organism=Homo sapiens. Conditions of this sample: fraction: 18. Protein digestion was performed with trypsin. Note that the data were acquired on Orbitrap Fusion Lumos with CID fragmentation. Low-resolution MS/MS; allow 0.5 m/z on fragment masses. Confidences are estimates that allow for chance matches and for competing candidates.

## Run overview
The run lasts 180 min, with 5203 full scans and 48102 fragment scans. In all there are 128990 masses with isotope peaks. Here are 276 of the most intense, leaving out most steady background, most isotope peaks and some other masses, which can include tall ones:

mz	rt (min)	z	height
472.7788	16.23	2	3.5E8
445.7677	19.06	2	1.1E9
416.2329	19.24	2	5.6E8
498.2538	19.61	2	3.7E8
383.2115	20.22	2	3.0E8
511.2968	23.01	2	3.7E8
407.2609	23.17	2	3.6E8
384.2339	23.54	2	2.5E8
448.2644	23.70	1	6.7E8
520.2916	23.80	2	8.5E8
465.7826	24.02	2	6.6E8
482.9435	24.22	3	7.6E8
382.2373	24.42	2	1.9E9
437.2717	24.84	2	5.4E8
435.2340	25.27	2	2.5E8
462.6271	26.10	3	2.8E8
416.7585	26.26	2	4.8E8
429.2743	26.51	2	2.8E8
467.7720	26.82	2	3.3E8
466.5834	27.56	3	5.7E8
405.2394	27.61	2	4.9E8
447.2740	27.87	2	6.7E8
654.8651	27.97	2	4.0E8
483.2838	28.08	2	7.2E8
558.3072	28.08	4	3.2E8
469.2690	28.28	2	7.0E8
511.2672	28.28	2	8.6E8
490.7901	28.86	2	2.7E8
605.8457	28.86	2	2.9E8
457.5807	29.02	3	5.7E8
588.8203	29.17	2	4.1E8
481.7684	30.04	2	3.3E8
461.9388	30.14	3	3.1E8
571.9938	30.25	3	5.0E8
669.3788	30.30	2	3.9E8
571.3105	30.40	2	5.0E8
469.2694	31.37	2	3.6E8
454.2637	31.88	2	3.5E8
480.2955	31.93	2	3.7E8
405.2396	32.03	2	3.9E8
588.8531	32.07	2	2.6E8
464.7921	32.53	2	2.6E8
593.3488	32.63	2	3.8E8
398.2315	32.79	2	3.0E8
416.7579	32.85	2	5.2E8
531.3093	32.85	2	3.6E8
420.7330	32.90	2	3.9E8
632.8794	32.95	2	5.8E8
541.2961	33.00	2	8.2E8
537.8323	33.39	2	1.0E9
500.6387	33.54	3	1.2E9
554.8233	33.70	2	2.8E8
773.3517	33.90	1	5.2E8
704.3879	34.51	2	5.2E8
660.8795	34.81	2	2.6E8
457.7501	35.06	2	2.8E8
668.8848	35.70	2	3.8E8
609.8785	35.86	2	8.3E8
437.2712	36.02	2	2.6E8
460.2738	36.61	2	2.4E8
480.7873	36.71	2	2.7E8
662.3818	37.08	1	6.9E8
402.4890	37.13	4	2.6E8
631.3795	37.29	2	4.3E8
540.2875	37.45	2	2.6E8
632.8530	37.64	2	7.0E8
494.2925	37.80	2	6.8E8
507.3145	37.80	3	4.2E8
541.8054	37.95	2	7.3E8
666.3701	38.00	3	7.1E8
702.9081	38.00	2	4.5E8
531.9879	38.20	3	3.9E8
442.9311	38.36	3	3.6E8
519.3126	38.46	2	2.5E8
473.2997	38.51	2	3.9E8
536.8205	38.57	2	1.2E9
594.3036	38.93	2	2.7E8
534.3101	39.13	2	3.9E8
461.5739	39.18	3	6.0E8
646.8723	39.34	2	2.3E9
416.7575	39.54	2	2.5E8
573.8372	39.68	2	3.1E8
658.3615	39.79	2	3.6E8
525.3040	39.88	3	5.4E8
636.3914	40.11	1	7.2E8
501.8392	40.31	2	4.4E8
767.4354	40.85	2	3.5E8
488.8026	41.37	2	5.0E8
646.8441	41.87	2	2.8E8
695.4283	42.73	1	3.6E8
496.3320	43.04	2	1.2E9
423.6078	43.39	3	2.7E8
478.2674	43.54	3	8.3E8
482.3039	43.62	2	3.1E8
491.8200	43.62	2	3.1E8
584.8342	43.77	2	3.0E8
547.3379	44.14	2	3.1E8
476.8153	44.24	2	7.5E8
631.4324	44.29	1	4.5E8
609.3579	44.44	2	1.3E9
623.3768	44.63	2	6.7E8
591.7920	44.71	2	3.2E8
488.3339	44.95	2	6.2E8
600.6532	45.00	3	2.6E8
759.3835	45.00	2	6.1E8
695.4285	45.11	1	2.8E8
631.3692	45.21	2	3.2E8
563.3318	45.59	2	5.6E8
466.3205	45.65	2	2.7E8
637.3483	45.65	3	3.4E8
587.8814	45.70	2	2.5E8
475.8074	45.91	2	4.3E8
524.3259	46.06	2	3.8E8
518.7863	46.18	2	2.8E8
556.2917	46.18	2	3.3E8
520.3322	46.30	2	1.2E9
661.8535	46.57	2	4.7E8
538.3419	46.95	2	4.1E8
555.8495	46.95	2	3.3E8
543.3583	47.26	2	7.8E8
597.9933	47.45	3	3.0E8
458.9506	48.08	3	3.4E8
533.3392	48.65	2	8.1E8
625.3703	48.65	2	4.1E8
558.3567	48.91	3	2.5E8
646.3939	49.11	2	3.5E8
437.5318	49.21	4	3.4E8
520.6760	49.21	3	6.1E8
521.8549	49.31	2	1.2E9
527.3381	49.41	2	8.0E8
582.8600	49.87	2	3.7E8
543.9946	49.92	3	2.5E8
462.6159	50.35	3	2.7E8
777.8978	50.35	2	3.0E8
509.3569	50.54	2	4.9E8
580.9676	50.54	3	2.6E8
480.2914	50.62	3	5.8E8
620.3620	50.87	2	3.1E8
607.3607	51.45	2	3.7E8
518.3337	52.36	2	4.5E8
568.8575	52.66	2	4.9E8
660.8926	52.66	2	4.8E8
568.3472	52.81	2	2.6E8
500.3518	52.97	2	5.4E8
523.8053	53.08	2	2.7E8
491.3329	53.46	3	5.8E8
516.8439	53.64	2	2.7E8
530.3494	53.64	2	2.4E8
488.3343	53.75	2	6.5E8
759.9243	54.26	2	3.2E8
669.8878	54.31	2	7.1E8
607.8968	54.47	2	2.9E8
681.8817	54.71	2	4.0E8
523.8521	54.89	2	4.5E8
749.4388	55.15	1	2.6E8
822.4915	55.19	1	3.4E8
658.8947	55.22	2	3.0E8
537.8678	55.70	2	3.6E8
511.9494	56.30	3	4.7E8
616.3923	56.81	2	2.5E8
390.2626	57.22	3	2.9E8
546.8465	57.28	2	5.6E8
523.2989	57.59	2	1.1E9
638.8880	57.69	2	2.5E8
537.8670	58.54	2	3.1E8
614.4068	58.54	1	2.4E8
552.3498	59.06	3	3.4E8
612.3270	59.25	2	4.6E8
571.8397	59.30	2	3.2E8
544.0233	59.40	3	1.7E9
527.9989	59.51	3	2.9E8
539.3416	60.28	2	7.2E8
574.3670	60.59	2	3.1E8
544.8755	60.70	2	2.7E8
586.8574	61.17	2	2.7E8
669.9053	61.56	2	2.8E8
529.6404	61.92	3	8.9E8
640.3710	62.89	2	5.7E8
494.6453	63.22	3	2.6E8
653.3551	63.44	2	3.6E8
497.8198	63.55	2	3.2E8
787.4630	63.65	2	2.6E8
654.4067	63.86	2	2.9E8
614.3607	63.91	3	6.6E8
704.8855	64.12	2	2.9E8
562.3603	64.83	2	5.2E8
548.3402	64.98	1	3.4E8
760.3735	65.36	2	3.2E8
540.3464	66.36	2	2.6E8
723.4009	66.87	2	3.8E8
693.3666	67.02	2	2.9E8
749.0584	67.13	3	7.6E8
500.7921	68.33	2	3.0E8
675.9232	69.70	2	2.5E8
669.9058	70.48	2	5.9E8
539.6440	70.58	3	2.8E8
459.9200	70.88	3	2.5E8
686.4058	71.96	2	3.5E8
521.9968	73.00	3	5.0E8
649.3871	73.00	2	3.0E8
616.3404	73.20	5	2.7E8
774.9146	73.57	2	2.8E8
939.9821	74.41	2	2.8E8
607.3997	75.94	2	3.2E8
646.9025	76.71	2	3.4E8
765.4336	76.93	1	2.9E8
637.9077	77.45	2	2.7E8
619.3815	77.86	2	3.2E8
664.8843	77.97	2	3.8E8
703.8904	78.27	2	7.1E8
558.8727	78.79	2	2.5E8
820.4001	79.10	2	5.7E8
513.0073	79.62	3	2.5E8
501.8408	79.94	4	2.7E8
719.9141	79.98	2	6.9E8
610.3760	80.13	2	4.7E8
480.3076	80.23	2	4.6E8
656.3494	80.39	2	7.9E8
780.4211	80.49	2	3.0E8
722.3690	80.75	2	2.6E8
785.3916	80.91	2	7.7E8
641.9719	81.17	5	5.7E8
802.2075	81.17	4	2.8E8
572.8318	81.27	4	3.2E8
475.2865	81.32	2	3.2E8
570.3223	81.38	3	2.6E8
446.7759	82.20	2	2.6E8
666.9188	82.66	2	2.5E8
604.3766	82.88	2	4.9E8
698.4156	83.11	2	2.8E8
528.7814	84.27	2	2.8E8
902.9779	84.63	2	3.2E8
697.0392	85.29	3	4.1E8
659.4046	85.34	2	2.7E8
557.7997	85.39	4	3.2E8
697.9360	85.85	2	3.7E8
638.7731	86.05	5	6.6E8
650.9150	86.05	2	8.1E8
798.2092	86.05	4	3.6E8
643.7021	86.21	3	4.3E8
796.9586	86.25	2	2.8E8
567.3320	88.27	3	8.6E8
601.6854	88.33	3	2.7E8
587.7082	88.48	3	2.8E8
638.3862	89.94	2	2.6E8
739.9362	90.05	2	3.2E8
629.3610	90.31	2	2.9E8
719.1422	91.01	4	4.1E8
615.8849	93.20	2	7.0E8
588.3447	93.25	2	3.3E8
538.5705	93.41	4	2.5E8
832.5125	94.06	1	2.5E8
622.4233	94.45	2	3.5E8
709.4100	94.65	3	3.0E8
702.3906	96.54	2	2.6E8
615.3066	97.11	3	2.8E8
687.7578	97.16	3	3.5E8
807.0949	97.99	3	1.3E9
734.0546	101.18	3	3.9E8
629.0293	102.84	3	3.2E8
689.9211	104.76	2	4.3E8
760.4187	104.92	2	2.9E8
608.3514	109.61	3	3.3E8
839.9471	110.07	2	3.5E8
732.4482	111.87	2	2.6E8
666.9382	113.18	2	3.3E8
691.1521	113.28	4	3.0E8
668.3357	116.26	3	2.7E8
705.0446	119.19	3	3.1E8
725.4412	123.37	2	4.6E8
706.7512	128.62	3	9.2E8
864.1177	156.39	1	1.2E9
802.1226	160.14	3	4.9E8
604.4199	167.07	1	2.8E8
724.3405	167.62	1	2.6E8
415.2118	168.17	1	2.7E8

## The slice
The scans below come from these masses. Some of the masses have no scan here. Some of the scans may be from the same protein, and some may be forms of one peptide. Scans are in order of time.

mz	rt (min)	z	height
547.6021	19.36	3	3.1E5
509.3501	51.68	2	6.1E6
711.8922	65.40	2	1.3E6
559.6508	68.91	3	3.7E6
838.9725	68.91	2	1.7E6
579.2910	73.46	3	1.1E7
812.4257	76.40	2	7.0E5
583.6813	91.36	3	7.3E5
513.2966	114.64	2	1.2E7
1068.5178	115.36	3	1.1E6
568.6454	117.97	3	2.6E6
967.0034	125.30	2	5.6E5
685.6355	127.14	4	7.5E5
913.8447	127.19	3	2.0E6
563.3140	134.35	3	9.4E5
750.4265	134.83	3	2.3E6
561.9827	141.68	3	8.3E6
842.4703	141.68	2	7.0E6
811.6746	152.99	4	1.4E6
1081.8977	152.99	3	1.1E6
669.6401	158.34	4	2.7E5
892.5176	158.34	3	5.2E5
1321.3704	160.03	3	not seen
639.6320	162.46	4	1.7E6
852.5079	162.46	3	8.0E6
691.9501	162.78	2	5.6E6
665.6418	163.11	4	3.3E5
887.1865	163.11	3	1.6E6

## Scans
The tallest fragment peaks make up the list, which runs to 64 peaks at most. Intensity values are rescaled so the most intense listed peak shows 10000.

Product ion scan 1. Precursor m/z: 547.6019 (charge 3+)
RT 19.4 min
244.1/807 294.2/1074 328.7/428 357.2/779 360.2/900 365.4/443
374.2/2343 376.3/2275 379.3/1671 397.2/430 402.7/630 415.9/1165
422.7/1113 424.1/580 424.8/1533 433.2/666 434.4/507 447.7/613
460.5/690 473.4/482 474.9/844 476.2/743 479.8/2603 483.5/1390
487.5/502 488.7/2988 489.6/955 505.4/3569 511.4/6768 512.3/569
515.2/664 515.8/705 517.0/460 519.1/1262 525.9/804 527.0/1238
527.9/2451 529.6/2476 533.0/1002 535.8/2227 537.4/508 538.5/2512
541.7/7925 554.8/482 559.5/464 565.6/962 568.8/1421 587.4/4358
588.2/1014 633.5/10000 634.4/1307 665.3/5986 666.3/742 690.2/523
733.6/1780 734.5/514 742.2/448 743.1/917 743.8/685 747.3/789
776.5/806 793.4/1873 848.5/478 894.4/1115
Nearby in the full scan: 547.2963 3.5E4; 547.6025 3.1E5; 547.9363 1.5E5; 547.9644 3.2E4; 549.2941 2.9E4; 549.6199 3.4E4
Ions assigned: 376.3 y1 +K(+229.16), 505.4 y2 +E, 665.3 y3 +C(+57.02), 793.4 y4 +Q, 397.2 y4^2, 894.4 y5 +T, 447.7 y5^2, 527.9 y6^2 +C(+57.02), 587.4 b3 +(+229.16)-GYH, 294.2 b3^2, 747.3 b4 +C(+57.02), 374.2 b4^2, 848.5 b5 +T, 424.8 b5^2, 488.7 b6^2 +Q, 568.8 b7^2 +C(+57.02), 633.5 b8^2 +E, 415.9 b5-H2O^2, 479.8 b6-H2O^2, 541.7 precursor-H2O^3, 588.2 b3 isotope, 666.3 y3 isotope
Top candidate: (+229.16)-GYHC(+57.02)TQC(+57.02)EK(+229.16) (secure, 99%)
From: Zinc finger and BTB domain-containing protein 11 (ZBTB11, O95625)

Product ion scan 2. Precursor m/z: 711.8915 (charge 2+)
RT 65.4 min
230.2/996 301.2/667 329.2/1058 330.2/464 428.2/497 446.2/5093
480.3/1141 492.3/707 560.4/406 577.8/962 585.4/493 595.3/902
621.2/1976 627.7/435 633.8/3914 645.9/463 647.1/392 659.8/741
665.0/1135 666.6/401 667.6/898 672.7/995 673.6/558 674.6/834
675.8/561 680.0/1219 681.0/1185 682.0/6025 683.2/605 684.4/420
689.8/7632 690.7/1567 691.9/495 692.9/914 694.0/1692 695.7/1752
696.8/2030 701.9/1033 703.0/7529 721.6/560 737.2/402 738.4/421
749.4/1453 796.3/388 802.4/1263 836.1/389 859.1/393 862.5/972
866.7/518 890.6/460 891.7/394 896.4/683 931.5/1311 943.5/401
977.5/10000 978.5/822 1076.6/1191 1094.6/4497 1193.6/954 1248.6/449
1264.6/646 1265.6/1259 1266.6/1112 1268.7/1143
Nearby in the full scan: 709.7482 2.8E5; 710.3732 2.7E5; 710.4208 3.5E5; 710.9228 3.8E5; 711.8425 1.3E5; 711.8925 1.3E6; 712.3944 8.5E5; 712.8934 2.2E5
Ions assigned: 446.2 y4, 802.4 y7 +QLD, 931.5 y8 +E, 1094.6 y9 +Y, 329.2 b1 +(+229.16)-V, 492.3 b2 +Y, 621.2 b3 +E, 749.4 b4 +Q, 862.5 b5 +L, 977.5 b6 +D, 1076.6 b7 +V, 1248.6 b9 +TA, 428.2 y4-H2O, 301.2 a1, 703.0 precursor-H2O^2, 978.5 b6 isotope
Top candidate: (+229.16)-VYEQLDVTAR (secure, 99%)
From: Cerebellar degeneration-related protein 2 (CDR2, Q01850)

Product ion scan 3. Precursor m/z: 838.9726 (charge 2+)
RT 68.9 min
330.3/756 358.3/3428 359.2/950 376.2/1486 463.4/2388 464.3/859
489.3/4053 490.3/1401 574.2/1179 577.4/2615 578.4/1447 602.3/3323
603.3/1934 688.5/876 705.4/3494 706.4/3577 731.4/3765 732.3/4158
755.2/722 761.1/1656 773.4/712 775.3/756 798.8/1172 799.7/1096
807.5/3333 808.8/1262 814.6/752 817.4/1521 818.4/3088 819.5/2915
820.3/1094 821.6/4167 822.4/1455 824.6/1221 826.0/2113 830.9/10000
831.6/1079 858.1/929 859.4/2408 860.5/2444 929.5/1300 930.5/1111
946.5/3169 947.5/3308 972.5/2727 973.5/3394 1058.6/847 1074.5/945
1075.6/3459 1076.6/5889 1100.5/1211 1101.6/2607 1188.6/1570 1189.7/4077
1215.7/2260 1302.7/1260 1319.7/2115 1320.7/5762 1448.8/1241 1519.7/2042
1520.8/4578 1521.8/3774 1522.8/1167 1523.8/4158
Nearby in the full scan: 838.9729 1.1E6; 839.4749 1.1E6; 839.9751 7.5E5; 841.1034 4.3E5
Ions assigned: 376.2 y1 +K(+229.16), 463.4 y2 +S, 577.4 y3 +N, 705.4 y4 +Q, 818.4 y5 +L, 946.5 y6 +Q, 1075.6 y7 +E, 1188.6 y8 +I, 1319.7 y9 +M, 358.3 b1 +(+229.16)-Q, 489.3 b2 +M, 602.3 b3 +I, 731.4 b4 +E, 859.4 b5 +Q, 972.5 b6 +L, 1100.5 b7 +Q, 929.5 y6-NH3, 1058.6 y7-NH3, 1302.7 y9-NH3, 330.3 a1, 574.2 a3, 464.3 y2 isotope, 490.3 b2 isotope
Top candidate: (+229.16)-QMIEQLQNSK(+229.16) (secure, 99%)
From: Tuftelin (TUFT1, Q9NNX1)

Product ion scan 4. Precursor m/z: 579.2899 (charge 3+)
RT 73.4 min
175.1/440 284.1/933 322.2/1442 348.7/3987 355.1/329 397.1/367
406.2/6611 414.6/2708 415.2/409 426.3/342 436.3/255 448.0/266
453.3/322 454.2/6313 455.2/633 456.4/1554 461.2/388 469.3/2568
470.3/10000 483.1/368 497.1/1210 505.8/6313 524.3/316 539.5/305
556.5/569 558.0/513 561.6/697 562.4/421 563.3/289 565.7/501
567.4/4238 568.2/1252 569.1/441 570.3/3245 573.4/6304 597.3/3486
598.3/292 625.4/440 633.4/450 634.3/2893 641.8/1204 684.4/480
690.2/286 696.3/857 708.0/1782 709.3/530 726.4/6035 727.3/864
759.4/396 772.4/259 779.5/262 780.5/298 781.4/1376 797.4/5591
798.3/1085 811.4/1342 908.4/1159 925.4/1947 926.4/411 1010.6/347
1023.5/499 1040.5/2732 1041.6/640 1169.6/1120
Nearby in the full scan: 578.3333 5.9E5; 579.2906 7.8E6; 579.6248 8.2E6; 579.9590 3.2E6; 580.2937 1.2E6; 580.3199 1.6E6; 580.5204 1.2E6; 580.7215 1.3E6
Ions assigned: -
Top candidate: no peptide assigned

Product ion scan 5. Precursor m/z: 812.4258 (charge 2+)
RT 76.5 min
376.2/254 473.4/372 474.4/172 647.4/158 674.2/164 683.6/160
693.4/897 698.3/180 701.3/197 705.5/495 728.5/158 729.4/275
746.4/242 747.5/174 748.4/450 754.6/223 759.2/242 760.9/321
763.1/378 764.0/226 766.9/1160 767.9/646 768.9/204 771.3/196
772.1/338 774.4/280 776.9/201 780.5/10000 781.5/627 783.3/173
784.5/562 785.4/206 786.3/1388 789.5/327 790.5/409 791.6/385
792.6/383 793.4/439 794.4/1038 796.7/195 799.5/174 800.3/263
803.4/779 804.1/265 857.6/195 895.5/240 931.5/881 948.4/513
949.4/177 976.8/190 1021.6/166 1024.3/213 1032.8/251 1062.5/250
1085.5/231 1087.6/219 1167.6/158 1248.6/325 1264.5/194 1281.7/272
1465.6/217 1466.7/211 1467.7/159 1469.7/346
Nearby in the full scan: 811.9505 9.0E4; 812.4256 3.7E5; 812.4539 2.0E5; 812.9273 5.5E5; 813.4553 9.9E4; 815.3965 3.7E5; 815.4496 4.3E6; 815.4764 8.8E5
Ions assigned: 376.2 y1 +K(+229.16), 693.4 y3 +MW, 895.5 y5 +SD, 1281.7 y8 +QEE, 729.4 b4, 931.5 b6 +SD, 1062.5 b7 +M, 1248.6 b8 +W, 790.5 y4-H2O, 803.4 precursor-H2O^2
Top candidate: (+229.16)-IQEESDMWK(+229.16) (probable, 90%)
From: Uncharacterized protein NKAPD1 (NKAPD1, Q6ZUT1)

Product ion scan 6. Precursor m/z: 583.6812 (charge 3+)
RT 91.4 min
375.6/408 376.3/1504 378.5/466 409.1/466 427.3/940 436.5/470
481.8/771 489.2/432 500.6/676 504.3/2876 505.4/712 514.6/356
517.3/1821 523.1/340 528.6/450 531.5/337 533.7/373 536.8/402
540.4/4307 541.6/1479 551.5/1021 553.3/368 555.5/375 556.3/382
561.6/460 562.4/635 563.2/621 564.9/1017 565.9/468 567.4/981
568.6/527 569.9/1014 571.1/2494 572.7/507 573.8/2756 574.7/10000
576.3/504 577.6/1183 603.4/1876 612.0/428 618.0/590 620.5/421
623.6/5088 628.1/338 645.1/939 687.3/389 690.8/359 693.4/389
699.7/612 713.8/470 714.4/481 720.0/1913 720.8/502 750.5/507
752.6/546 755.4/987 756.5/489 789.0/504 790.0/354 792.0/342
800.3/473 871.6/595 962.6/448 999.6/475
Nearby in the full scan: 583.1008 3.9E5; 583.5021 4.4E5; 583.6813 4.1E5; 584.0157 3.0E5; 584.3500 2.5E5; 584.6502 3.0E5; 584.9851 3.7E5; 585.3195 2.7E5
Ions assigned: 376.3 y1 +K(+229.16), 504.3 y2 +Q, 603.4 y3 +V, 750.5 y4 +F, 871.6 b7, 999.6 b8 +Q, 623.6 b10^2 +FV, 427.3 b7-H2O^2, 564.9 b9-H2O^2, 505.4 y2 isotope
Top candidate: (+229.16)-GAEVLTAQFVQK(+229.16) (secure, 99%)
From: Protein TASOR 2 (TASOR2, Q5VWN6)

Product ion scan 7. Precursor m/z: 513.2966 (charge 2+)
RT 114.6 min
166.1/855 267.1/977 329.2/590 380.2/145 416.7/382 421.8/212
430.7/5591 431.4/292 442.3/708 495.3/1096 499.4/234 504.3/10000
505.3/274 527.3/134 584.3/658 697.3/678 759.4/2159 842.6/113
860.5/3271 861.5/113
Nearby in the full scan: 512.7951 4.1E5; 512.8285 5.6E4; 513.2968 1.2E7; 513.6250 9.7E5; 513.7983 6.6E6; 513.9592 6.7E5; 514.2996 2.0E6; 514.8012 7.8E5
Ions assigned: -
Top candidate: not identified

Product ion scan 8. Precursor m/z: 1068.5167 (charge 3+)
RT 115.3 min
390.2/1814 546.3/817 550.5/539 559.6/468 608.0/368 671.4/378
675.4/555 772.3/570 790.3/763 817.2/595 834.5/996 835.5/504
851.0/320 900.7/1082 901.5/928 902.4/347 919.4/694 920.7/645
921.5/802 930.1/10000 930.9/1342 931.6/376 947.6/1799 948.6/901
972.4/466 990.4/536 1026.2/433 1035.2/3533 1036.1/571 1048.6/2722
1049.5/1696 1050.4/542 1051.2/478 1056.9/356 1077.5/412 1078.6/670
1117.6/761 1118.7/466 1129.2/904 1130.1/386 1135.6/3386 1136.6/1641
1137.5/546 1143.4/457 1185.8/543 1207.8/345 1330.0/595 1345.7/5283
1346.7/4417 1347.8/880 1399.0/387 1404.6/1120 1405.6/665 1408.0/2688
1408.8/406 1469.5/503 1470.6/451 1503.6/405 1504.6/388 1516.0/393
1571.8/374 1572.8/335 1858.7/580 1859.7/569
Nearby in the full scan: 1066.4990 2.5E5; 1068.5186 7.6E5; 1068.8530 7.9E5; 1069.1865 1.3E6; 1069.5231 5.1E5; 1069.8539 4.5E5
Ions assigned: 390.2 y3 +SQR, 546.3 y5 +GV, 675.4 y6 +E, 790.3 y7 +D, 919.4 y8 +E, 990.4 y9 +A, 1077.5 y10 +S, 1404.6 y13 +D(-18.01)ET, 1503.6 y14 +V, 1858.7 y17 +PEE, 930.1 y17^2, 1035.2 y19^2 +PL, 1078.6 y20^2 +S, 1129.2 y21^2 +T, 1185.8 y22^2 +L, 671.4 b4, 834.5 b5 +Y, 947.6 b6 +L, 1048.6 b7 +T, 1135.6 b8 +S, 1345.7 b10 +PL, 1571.8 b12 +PE, 851.0 b13^2 +E, 900.7 b14^2 +V, 1207.8 b20^2, 1408.0 b24^2, 772.3 y7-H2O, 972.4 y9-H2O, 1117.6 b8-H2O, 835.5 b5 isotope, 948.6 b6 isotope, 1049.5 b7 isotope, 1136.6 b8 isotope, 1346.7 b10 isotope, 1405.6 y13 isotope, 1504.6 y14 isotope, 1572.8 b12 isotope, 1859.7 y17 isotope
Top candidate: (+229.16)-VLDNYLTSPLPEEVD(-18.01)ETSAEDEGVSQR (favoured, 75%) / (+229.16)-VLDNYLTSPLPEEVDET(-18.01)SAEDEGVSQR (outside chance, 10%) / (+229.16)-VLDNYLTSPLPEEVDE(-18.01)TSAEDEGVSQR (outside chance, 5%)
These differ only in where the modification sits.
From: Chloride intracellular channel protein 1 (CLIC1, O00299)

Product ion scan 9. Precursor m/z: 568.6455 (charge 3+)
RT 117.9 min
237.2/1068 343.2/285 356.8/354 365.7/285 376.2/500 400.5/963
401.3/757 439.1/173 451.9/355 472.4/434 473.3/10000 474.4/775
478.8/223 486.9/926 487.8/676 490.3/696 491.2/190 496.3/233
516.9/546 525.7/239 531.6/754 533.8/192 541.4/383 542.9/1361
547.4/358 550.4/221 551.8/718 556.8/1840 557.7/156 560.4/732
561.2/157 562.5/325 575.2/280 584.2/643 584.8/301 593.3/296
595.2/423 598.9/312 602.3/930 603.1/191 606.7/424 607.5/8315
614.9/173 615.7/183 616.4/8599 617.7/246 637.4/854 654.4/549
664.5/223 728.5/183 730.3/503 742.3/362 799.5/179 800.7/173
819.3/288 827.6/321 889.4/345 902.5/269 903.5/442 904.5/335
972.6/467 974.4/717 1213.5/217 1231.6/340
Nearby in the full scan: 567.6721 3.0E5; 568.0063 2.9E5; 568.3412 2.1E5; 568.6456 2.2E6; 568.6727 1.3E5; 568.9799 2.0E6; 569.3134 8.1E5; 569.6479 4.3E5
Ions assigned: 376.2 y1 +K(+229.16), 473.3 y2 +P, 237.2 y2^2, 602.3 y3 +E, 730.3 y4 +Q, 365.7 y4^2, 343.2 b1 +(+229.16)-L, 490.3 b2 +F, 637.4 b3 +F, 827.6 b4 +W(+3.99), 974.4 b5 +M(+15.99), 551.8 b6^2 +Q, 1231.6 b7 +E, 616.4 b7^2, 478.8 b5-H2O^2, 542.9 b6-H2O^2, 1213.5 b7-H2O, 607.5 b7-H2O^2, 474.4 y2 isotope, 491.2 b2 isotope, 603.1 y3 isotope
Top candidate: (+229.16)-LFFW(+3.99)M(+15.99)QEPK(+229.16) (probable, 90%)
From: Proteasomal ubiquitin receptor ADRM1 (ADRM1, Q16186)

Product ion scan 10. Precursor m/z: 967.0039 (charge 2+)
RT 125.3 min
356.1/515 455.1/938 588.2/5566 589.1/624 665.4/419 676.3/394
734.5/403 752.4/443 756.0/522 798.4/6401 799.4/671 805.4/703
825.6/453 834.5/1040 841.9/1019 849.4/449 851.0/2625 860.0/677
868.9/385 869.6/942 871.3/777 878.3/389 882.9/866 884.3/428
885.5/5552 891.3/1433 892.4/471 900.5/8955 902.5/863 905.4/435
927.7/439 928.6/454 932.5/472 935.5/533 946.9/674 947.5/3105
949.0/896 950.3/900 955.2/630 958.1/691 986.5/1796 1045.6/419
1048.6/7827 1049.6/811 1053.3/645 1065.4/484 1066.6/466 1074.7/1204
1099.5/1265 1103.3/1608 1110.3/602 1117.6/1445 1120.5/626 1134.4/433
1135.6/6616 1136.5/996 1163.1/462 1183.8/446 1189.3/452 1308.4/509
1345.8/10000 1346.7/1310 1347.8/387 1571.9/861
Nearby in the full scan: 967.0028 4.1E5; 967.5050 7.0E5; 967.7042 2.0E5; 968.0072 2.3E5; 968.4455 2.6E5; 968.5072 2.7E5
Ions assigned: 588.2 y5, 798.4 y7 +PL, 885.5 y8 +S, 986.5 y9 +T, 1099.5 y10 +L, 834.5 b5, 947.5 b6 +L, 1048.6 b7 +T, 1135.6 b8 +S, 1345.8 b10 +PL, 1571.9 b12 +PE, 1117.6 b8-H2O, 958.1 precursor-H2O^2, 589.1 y5 isotope, 799.4 y7 isotope, 1049.6 b7 isotope, 1136.5 b8 isotope, 1346.7 b10 isotope
Top candidate: (+229.16)-VLDNYLTSPLPEEVD (probable, 90%)
From: Chloride intracellular channel protein 1 (CLIC1, O00299)

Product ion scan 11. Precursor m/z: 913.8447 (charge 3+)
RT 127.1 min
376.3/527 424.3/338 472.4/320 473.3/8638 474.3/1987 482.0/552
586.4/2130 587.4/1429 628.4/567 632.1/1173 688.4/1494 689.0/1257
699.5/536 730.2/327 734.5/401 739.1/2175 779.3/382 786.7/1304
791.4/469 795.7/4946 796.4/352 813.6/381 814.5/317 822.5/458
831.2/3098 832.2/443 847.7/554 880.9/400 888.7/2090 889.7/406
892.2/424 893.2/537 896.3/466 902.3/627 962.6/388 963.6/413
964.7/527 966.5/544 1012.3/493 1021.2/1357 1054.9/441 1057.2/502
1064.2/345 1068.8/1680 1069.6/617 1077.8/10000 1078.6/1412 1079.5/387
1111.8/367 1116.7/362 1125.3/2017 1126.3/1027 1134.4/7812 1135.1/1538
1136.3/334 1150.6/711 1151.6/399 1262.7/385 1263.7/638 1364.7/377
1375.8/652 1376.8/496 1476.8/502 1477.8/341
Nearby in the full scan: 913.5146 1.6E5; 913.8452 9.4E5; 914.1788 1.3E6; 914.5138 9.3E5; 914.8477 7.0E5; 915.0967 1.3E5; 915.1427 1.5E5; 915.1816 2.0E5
Ions assigned: 376.3 y1 +K(+229.16), 473.3 y2 +P, 586.4 y3 +L, 699.5 y4 +L, 813.6 y5 +N, 1150.6 y8 +ADC(+47.98), 1263.7 y9 +L, 1364.7 y10 +T, 734.5 b2 +(+229.16)-K(+229.16)F, 847.7 b3 +L, 424.3 b3^2, 962.6 b4 +D, 482.0 b4^2, 1262.7 b7 +GNE, 632.1 b7^2, 1375.8 b8 +L, 688.4 b8^2, 1476.8 b9 +T, 739.1 b9^2, 795.7 b10^2 +L, 831.2 b11^2 +A, 888.7 b12^2 +D, 1021.2 b14^2 +C(+47.98)N, 1077.8 b15^2 +L, 1134.4 b16^2 +L, 1116.7 b6-NH3, 786.7 b10-H2O^2, 1125.3 b16-H2O^2, 1068.8 b15-H2O^2 or y17-NH3^2, 474.3 y2 isotope, 1151.6 y8 isotope, 1376.8 b8 isotope
Top candidate: (+229.16)-K(+229.16)FLDGNELTLADC(+47.98)NLLPK(+229.16) (probable, 90%)
From: Chloride intracellular channel protein 1 (CLIC1, O00299)

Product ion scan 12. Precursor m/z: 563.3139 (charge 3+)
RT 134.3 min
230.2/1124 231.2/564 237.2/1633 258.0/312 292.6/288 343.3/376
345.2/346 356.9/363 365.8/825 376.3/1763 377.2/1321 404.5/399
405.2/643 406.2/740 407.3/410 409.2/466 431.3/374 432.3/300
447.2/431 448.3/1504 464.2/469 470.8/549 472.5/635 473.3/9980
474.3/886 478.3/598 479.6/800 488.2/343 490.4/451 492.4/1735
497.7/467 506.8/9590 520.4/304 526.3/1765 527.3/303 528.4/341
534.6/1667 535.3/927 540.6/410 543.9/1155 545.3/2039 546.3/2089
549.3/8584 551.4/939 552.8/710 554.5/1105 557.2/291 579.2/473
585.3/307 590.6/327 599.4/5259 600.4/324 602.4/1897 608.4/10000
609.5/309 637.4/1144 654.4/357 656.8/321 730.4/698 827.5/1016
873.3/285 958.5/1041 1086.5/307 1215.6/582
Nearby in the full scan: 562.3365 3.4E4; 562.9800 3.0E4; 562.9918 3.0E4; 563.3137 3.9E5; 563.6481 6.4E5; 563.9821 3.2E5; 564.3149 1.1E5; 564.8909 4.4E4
Compared with scan 9, the neutral mass is about 15.99 Da lighter. Shared peaks include that scan's b3, b4, y1, y2, y2^2, y3, y4 and y4^2. Moved by the same mass, divided by the ion's charge: scan 9's b5 to 958.5, b6^2 to 543.9, b7 to 1215.6, b7^2 to 608.4.
Ions assigned: 376.3 y1 +K(+229.16), 473.3 y2 +P, 237.2 y2^2, 602.4 y3 +E, 730.4 y4 +Q, 365.8 y4^2, 431.3 y5^2 +M, 526.3 y6^2 +W(+3.99), 343.3 b1 +(+229.16)-L, 490.4 b2 +F, 637.4 b3 +F, 827.5 b4 +W(+3.99), 958.5 b5 +M, 479.6 b5^2, 1086.5 b6 +Q, 543.9 b6^2, 1215.6 b7 +E, 608.4 b7^2, 656.8 b8^2 +P, 405.2 b4-H2O^2, 470.8 b5-H2O^2, 599.4 b7-H2O^2, 474.3 y2 isotope
Top candidate: (+229.16)-LFFW(+3.99)MQEPK(+229.16) (probable, 90%)
From: Proteasomal ubiquitin receptor ADRM1 (ADRM1, Q16186)

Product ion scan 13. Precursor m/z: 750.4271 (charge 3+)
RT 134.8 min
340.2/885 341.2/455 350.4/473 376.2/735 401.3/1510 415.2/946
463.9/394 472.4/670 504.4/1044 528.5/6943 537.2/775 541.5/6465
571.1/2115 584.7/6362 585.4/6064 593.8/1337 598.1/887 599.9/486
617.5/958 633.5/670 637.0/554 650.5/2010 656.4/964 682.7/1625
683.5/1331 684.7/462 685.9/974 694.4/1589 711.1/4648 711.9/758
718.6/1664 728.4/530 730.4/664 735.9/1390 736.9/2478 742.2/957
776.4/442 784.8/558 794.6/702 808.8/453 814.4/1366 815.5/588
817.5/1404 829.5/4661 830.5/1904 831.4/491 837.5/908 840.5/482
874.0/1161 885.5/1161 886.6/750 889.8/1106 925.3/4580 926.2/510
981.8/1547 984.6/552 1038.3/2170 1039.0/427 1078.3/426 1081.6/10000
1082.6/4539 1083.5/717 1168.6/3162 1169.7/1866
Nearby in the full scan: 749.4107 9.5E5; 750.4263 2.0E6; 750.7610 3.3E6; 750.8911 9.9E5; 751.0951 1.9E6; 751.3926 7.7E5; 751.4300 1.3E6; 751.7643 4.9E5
Ions assigned: 401.3 y3 +LLR, 472.4 y4 +A, 350.4 y6^2 +QV, 814.4 y7 +D, 885.5 y8 +A, 984.6 y9 +V, 1081.6 y10 +P, 541.5 y10^2, 598.1 y11^2 +L, 711.1 y13^2 +PE, 829.5 b5, 415.2 b5^2, 463.9 b6^2 +P, 528.5 b7^2 +E, 1168.6 b8 +L, 584.7 b8^2, 633.5 b9^2 +P, 682.7 b10^2 +V, 718.6 b11^2 +A, 889.8 b14^2 +DQV, 925.3 b15^2 +A, 981.8 b16^2 +L, 1038.3 b17^2 +L, 815.5 y7 isotope, 830.5 b5 isotope, 886.6 y8 isotope, 1082.6 y10 isotope, 1169.7 b8 isotope
Top candidate: (+229.16)-HAPFFPELPVADQVALLR (secure, 99%)
From: Nuclear receptor subfamily 2 group F member 6 (NR2F6, P10588)

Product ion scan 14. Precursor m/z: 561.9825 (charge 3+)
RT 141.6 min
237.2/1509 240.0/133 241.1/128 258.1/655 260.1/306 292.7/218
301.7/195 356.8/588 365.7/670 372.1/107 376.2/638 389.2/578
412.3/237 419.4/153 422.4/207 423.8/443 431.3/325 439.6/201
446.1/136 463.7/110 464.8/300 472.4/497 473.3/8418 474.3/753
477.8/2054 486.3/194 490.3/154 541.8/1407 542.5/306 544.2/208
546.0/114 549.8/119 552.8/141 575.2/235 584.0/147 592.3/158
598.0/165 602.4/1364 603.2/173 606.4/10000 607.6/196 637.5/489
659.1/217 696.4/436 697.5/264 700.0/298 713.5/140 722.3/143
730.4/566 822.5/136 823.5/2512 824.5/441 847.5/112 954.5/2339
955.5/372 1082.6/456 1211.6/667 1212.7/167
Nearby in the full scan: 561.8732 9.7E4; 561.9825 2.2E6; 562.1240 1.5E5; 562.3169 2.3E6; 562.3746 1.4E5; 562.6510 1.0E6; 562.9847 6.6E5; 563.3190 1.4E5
Relative to scan 12, this peptide measures about 3.99 Da lighter. Recurring here: that scan's b3, y1, y2, y2^2, y3, y4, y4^2 and y5^2. Shifted by that mass, divided by the ion's charge: scan 12's b4 to 823.5, b5 to 954.5, b5^2 to 477.8, b6 to 1082.6, b6^2 to 541.8.
Ions assigned: 376.2 y1 +K(+229.16), 473.3 y2 +P, 237.2 y2^2, 602.4 y3 +E, 730.4 y4 +Q, 365.7 y4^2, 431.3 y5^2 +M, 637.5 b3 +(+229.16)-LFF, 823.5 b4 +W, 412.3 b4^2, 954.5 b5 +M, 477.8 b5^2, 1082.6 b6 +Q, 541.8 b6^2, 1211.6 b7 +E, 606.4 b7^2, 356.8 y4-H2O^2, 472.4 b2-H2O, 474.3 y2 isotope, 603.2 y3 isotope, 824.5 b4 isotope, 955.5 b5 isotope, 1212.7 b7 isotope
Top candidate: (+229.16)-LFFWMQEPK(+229.16) (secure, 99%)
From: Proteasomal ubiquitin receptor ADRM1 (ADRM1, Q16186)

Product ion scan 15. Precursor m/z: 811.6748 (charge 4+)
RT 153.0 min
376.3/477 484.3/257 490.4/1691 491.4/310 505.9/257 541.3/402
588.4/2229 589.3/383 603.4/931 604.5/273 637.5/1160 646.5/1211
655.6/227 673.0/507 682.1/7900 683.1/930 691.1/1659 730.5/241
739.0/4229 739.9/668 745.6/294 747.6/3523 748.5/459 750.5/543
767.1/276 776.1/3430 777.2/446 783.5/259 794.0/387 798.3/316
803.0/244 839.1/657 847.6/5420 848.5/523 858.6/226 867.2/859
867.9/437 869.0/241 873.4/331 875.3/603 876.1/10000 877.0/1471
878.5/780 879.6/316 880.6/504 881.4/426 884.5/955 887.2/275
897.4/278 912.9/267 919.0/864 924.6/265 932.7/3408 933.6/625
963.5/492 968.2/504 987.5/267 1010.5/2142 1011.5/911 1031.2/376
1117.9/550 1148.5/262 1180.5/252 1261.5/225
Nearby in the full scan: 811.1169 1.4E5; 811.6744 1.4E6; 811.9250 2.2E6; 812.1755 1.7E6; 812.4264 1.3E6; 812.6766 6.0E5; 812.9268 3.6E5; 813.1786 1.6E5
Ions assigned: 376.3 y1 +K(+229.16), 490.4 y2 +N, 603.4 y3 +L, 750.5 y4 +F, 878.5 y5 +Q, 847.6 y12^2, 876.1 y13^2 +G, 932.7 y14^2 +L, 588.4 b3 +(+229.16)-ETQ, 897.4 b6 +PPD, 1010.5 b7 +L, 747.6 b12^2, 776.1 b13^2 +G, 884.5 b15^2 +GC(+57.02), 867.2 y13-H2O^2, 491.4 y2 isotope, 604.5 y3 isotope, 879.6 y5 isotope, 1011.5 b7 isotope
Top candidate: (+229.16)-ETQPPDLPTTALGGC(+57.02)PSDWIQFLNK(+229.16) (secure, 99%)
From: C-type mannose receptor 2 (MRC2, Q9UBG0)

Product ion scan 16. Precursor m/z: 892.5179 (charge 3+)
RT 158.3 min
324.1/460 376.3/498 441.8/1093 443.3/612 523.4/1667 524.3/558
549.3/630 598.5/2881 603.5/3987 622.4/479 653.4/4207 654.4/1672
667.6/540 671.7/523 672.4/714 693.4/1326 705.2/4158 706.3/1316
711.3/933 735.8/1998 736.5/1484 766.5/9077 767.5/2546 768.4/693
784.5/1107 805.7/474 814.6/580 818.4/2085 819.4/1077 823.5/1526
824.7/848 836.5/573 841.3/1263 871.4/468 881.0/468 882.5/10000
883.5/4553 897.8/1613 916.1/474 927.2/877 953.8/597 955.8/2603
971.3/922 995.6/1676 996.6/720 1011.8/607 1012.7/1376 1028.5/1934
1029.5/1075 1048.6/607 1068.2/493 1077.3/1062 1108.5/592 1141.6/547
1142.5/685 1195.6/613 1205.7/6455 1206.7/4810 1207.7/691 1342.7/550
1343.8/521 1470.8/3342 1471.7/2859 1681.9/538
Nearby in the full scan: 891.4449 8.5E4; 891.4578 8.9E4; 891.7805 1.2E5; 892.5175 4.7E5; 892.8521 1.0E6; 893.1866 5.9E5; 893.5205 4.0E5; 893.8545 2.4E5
Ions assigned: 376.3 y1 +K(+229.16), 523.4 y2 +F, 622.4 y3 +V, 882.5 y5 +PY, 441.8 y5^2, 995.6 y6 +L, 1205.7 y8 +PI, 603.5 y8^2, 667.6 y9^2 +Q, 814.6 y11^2 +M(+15.99)F, 927.2 y13^2 +PQ, 955.8 y14^2 +G, 443.3 b2 +(+229.16)-VN, 653.4 b4 +PI, 766.5 b5 +L, 823.5 b6 +G, 1048.6 b8 +PQ, 1195.6 b9 +M(+15.99), 598.5 b9^2, 1342.7 b10 +F, 672.4 b10^2, 1470.8 b11 +Q, 735.8 b11^2, 784.5 b12^2 +P, 841.3 b13^2 +I, 897.8 b14^2 +L, 1077.3 b17^2 +PYV, 1068.2 b17-H2O^2, 1141.6 b18-H2O^2, 524.3 y2 isotope, 654.4 b4 isotope, 767.5 b5 isotope, 824.7 b6 isotope, 883.5 y5 isotope, 996.6 y6 isotope, 1206.7 y8 isotope, 1343.8 b10 isotope, 1471.7 b11 isotope
Top candidate: (+229.16)-VNPILGPQM(+15.99)FQPILPYVFK(+229.16) (secure, 99%)
From: Importin-11 (IPO11, Q9UI26)

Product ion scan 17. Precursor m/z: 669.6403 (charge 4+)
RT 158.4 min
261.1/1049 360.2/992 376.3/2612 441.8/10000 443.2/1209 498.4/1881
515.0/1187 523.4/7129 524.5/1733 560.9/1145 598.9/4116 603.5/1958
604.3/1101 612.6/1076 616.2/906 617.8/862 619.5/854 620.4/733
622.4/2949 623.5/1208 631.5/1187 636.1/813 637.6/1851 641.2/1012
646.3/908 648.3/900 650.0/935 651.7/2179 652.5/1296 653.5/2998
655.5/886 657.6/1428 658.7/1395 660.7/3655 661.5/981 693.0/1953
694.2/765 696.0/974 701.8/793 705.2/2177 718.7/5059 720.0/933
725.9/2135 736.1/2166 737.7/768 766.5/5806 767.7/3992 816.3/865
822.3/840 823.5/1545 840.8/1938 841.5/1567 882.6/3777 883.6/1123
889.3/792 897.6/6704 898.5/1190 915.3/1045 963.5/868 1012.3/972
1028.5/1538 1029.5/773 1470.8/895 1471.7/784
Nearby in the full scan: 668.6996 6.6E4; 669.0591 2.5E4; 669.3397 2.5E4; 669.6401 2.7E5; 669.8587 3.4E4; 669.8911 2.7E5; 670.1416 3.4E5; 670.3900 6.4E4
Same neutral mass as scan 16, at another charge and at about the same time. Shared peaks include scan 16's b13^2, b14^2, y1, y2, y3, y5, y5^2 and y8^2.
Ions assigned: 376.3 y1 +K(+229.16), 523.4 y2 +F, 622.4 y3 +V, 882.6 y5 +PY, 441.8 y5^2, 498.4 y6^2 +L, 603.5 y8^2 +PI, 1012.3 y15^2, 443.2 b2 +(+229.16)-VN, 653.5 b4 +PI, 766.5 b5 +L, 823.5 b6 +G, 1470.8 b11, 736.1 b11^2, 840.8 b13^2 +PI, 897.6 b14^2 +L, 524.5 y2 isotope, 623.5 y3 isotope, 883.6 y5 isotope, 1471.7 b11 isotope
Top candidate: (+229.16)-VNPILGPQM(+15.99)FQPILPYVFK(+229.16) (secure, 99%)
From: Importin-11 (IPO11, Q9UI26)

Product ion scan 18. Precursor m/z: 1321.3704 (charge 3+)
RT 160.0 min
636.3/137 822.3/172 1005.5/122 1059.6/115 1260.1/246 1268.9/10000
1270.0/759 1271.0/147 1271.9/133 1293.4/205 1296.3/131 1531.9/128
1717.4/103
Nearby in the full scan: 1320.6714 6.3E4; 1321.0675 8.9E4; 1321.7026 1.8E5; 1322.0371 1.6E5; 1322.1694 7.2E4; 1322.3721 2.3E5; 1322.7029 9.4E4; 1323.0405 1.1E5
Ions assigned: -
Top candidate: (+229.16)-FMPEPNLPPLVLYDATSLPAGADPQQVINIDQIR (uncertain, 60%)
From: Glutamyl-tRNA(Gln) amidotransferase subunit B, mitochondrial (GATB, O75879), if the peptide is right

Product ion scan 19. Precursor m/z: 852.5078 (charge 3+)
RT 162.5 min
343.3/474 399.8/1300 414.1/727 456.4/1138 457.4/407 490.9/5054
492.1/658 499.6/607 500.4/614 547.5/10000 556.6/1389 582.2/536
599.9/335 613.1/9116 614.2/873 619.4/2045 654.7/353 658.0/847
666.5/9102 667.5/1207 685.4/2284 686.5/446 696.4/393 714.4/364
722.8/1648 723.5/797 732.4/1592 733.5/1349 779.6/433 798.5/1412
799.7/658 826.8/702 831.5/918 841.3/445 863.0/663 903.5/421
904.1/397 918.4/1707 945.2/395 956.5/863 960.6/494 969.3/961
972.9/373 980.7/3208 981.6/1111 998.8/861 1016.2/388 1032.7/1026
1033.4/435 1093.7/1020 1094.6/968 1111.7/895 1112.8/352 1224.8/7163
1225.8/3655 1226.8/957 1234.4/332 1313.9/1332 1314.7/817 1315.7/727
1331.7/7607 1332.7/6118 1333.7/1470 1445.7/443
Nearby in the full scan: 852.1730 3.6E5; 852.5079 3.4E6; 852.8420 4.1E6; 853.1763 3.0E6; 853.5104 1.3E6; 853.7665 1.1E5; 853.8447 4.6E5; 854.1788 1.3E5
Ions assigned: 619.4 y3 +QDK(+229.16), 732.4 y4 +I, 831.5 y5 +V, 918.4 y6 +S, 1032.7 y7 +N, 1331.7 y10 +PSD, 666.5 y10^2, 722.8 y11^2 +L, 779.6 y12^2 +L, 343.3 b1 +(+229.16)-L, 685.4 b5, 798.5 b6 +L, 399.8 b6^2, 456.4 b7^2 +L, 998.8 b8 +S, 1111.7 b9 +L, 556.6 b9^2, 1224.8 b10 +L, 613.1 b10^2, 863.0 b15^2, 969.3 b17^2 +VI, 980.7 b8-H2O, 1093.7 b9-H2O, 903.5 b16-H2O^2, 686.5 b5 isotope, 799.7 b6 isotope, 981.6 b8-H2O isotope, 1112.8 b9 isotope, 1225.8 b10 isotope, 1332.7 y10 isotope
Top candidate: (+229.16)-LSALALLSLLPSDNSVIQDK(+229.16) (secure, 99%)
From: Importin-11 (IPO11, Q9UI26)

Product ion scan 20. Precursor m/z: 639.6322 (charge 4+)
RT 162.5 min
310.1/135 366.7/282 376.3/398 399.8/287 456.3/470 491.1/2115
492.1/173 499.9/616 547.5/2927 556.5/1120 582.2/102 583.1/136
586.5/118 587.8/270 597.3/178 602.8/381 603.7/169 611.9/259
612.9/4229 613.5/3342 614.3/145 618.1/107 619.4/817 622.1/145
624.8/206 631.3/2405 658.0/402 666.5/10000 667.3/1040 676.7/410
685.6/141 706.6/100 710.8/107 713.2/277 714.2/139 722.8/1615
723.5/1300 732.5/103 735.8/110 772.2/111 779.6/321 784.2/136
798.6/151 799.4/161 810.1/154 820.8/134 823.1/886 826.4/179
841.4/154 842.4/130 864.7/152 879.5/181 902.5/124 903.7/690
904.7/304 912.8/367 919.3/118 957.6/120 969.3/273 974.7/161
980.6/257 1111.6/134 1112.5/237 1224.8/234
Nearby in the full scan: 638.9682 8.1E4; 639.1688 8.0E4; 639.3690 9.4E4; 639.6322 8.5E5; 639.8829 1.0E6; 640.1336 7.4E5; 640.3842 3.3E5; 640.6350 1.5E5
Same neutral mass as scan 19, in a different charge state and at about the same time. The peaks in common include scan 19's b9^2, b10, b10^2, b17^2, y3, y10^2, y11^2 and y12^2.
Ions assigned: 376.3 y1 +K(+229.16), 491.1 y2 +D, 619.4 y3 +Q, 366.7 y4^2 +I, 666.5 y10^2, 722.8 y11^2 +L, 779.6 y12^2 +L, 823.1 y13^2 +S, 556.5 b9^2, 1224.8 b10 +L, 612.9 b10^2, 912.8 b16^2, 969.3 b17^2 +I, 980.6 b8-H2O, 903.7 b16-H2O^2, 492.1 y2 isotope
Top candidate: (+229.16)-LSALALLSLLPSDNSVIQDK(+229.16) (secure, 99%)
From: Importin-11 (IPO11, Q9UI26)

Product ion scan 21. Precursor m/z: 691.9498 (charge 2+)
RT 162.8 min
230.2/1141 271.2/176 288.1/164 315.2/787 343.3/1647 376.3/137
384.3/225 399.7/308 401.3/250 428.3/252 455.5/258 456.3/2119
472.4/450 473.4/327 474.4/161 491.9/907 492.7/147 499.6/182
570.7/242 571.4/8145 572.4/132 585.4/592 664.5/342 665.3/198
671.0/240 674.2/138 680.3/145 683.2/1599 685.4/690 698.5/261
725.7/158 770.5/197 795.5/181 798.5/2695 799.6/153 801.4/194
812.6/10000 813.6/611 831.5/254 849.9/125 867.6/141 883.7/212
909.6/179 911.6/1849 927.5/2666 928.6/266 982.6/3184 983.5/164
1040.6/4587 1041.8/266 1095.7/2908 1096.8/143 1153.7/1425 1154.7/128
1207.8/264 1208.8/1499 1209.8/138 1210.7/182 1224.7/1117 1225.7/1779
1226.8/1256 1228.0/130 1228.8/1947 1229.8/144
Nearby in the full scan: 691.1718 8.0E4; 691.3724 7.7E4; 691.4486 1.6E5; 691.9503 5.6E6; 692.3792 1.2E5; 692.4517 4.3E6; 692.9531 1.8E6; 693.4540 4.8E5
Ions assigned: 401.3 y3 +LIR, 472.4 y4 +A, 585.4 y5 +L, 698.5 y6 +L, 812.6 y7 +N, 927.5 y8 +D, 1040.6 y9 +L, 343.3 b1 +(+229.16)-L, 456.3 b2 +L, 571.4 b3 +D, 685.4 b4 +N, 798.5 b5 +L, 911.6 b6 +L, 982.6 b7 +A, 1095.7 b8 +L, 1208.8 b9 +I, 384.3 y3-NH3, 315.2 a1, 428.3 a2, 883.7 a6, 683.2 precursor-H2O^2, 572.4 b3 isotope, 799.6 b5 isotope, 813.6 y7 isotope, 928.6 y8 isotope, 983.5 b7 isotope, 1041.8 y9 isotope, 1096.8 b8 isotope, 1209.8 b9 isotope
Top candidate: (+229.16)-LLDNLLALIR (secure, 99%)
From: Exportin-5 (XPO5, Q9HAV4)

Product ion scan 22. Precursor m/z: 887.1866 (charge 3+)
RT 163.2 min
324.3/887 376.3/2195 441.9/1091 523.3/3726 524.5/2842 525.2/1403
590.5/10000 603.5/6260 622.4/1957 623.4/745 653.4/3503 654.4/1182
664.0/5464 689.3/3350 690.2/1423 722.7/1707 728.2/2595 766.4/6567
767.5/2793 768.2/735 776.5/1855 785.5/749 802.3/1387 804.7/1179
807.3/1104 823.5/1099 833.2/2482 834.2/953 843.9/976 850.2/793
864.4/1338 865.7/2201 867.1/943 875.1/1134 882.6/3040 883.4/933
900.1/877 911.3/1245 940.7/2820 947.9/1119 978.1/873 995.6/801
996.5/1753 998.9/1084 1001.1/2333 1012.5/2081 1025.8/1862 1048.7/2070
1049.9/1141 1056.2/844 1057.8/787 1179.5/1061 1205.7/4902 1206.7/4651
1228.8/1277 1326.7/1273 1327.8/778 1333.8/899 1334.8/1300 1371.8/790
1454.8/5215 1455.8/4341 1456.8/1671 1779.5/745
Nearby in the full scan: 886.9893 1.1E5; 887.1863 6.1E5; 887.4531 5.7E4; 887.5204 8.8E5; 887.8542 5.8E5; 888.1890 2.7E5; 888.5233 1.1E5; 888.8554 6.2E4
Against scan 16, this peptide measures about 15.99 Da lighter. Recurring here: that scan's y1, y2, y3, y5, y5^2, y6, y8 and y8^2. Moved by the same mass, divided by the ion's charge: that scan's b9^2 to 590.5, b10 to 1326.7, b10^2 to 664.0, b11 to 1454.8, b11^2 to 728.2.
Ions assigned: 376.3 y1 +K(+229.16), 523.3 y2 +F, 622.4 y3 +V, 785.5 y4 +Y, 882.6 y5 +P, 441.9 y5^2, 995.6 y6 +L, 1205.7 y8 +PI, 603.5 y8^2, 1333.8 y9 +Q, 947.9 y14^2, 653.4 b4, 766.4 b5 +L, 823.5 b6 +G, 1048.7 b8 +PQ, 590.5 b9^2 +M, 1326.7 b10 +F, 664.0 b10^2, 1454.8 b11 +Q, 728.2 b11^2, 776.5 b12^2 +P, 833.2 b13^2 +I, 623.4 y3 isotope, 654.4 b4 isotope, 883.4 y5 isotope, 1206.7 y8 isotope, 1327.8 b10 isotope, 1455.8 b11 isotope
Top candidate: (+229.16)-VNPILGPQMFQPILPYVFK(+229.16) (secure, 99%)
From: Importin-11 (IPO11, Q9UI26)

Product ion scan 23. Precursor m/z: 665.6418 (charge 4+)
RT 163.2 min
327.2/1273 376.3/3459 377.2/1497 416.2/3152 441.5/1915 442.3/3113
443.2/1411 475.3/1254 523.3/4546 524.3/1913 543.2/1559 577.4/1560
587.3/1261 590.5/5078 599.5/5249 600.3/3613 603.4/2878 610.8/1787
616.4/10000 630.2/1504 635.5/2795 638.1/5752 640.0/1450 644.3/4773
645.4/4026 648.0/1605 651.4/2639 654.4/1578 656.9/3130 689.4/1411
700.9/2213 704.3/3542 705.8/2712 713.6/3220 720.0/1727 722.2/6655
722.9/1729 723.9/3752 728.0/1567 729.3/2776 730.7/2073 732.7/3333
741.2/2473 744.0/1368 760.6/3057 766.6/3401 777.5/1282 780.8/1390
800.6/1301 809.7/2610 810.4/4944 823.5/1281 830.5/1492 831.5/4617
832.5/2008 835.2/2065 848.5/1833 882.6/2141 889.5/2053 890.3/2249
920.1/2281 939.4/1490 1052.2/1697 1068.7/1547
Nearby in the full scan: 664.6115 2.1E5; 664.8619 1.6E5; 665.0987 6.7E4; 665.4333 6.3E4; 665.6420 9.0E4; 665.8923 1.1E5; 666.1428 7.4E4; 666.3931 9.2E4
Same neutral mass as scan 22, in a different charge state and at about the same time. Shared peaks include scan 22's b5, b6, b9^2, b11^2, y1, y2, y5 and y8^2.
Ions assigned: 376.3 y1 +K(+229.16), 523.3 y2 +F, 882.6 y5 +PYV, 603.4 y8^2 +PIL, 741.2 y10^2 +FQ, 766.6 b5, 823.5 b6 +G, 590.5 b9^2 +PQM, 728.0 b11^2 +FQ, 889.5 b14^2 +PIL, 524.3 y2 isotope
Top candidate: (+229.16)-VNPILGPQMFQPILPYVFK(+229.16) (secure, 99%)
From: Importin-11 (IPO11, Q9UI26)

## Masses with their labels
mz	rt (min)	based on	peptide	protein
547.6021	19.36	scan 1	(+229.16)-GYHC(+57.02)TQC(+57.02)EK(+229.16)	ZBTB11
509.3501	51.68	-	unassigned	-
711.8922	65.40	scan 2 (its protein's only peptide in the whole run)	(+229.16)-VYEQLDVTAR	CDR2 (rests on one peptide)
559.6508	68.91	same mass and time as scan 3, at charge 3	(+229.16)-QMIEQLQNSK(+229.16)	TUFT1
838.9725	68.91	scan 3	(+229.16)-QMIEQLQNSK(+229.16)	TUFT1
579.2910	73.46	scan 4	unassigned	-
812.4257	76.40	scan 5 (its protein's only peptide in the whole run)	(+229.16)-IQEESDMWK(+229.16)	NKAPD1 (rests on one peptide)
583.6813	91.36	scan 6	(+229.16)-GAEVLTAQFVQK(+229.16)	TASOR2
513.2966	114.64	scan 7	unassigned	-
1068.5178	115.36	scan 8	(+229.16)-VLDNYLTSPLPEEVD(-18.01)ETSAEDEGVSQR (site uncertain)	CLIC1
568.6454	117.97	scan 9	(+229.16)-LFFW(+3.99)M(+15.99)QEPK(+229.16)	ADRM1
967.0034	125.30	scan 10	(+229.16)-VLDNYLTSPLPEEVD	CLIC1
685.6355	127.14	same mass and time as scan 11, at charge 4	(+229.16)-K(+229.16)FLDGNELTLADC(+47.98)NLLPK(+229.16)	CLIC1
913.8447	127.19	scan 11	(+229.16)-K(+229.16)FLDGNELTLADC(+47.98)NLLPK(+229.16)	CLIC1
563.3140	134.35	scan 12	(+229.16)-LFFW(+3.99)MQEPK(+229.16)	ADRM1
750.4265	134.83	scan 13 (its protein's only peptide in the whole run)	(+229.16)-HAPFFPELPVADQVALLR	NR2F6 (rests on one peptide)
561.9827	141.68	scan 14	(+229.16)-LFFWMQEPK(+229.16)	ADRM1
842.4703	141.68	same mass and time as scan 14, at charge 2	(+229.16)-LFFWMQEPK(+229.16)	ADRM1
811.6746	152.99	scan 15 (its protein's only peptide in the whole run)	(+229.16)-ETQPPDLPTTALGGC(+57.02)PSDWIQFLNK(+229.16)	MRC2 (rests on one peptide)
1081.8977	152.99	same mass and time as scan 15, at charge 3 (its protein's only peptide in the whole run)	(+229.16)-ETQPPDLPTTALGGC(+57.02)PSDWIQFLNK(+229.16)	MRC2 (rests on one peptide)
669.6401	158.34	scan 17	(+229.16)-VNPILGPQM(+15.99)FQPILPYVFK(+229.16)	IPO11
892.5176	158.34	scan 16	(+229.16)-VNPILGPQM(+15.99)FQPILPYVFK(+229.16)	IPO11
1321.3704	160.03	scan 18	(+229.16)-FMPEPNLPPLVLYDATSLPAGADPQQVINIDQIR (uncertain)	GATB, if the peptide is right
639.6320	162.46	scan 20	(+229.16)-LSALALLSLLPSDNSVIQDK(+229.16)	IPO11
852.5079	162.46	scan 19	(+229.16)-LSALALLSLLPSDNSVIQDK(+229.16)	IPO11
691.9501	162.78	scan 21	(+229.16)-LLDNLLALIR	XPO5
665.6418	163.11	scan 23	(+229.16)-VNPILGPQMFQPILPYVFK(+229.16)	IPO11
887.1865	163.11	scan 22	(+229.16)-VNPILGPQMFQPILPYVFK(+229.16)	IPO11

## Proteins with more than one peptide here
- Scans 8, 10 and 11: 3 peptides of Chloride intracellular channel protein 1 (CLIC1, O00299). These scans cover residues 139-183 of its 241 residues.
- Scans 16, 17, 19, 20, 22 and 23: 2 peptides of Importin-11 (IPO11, Q9UI26). These scans cover residues 758-776 and 847-866 of its 975 residues.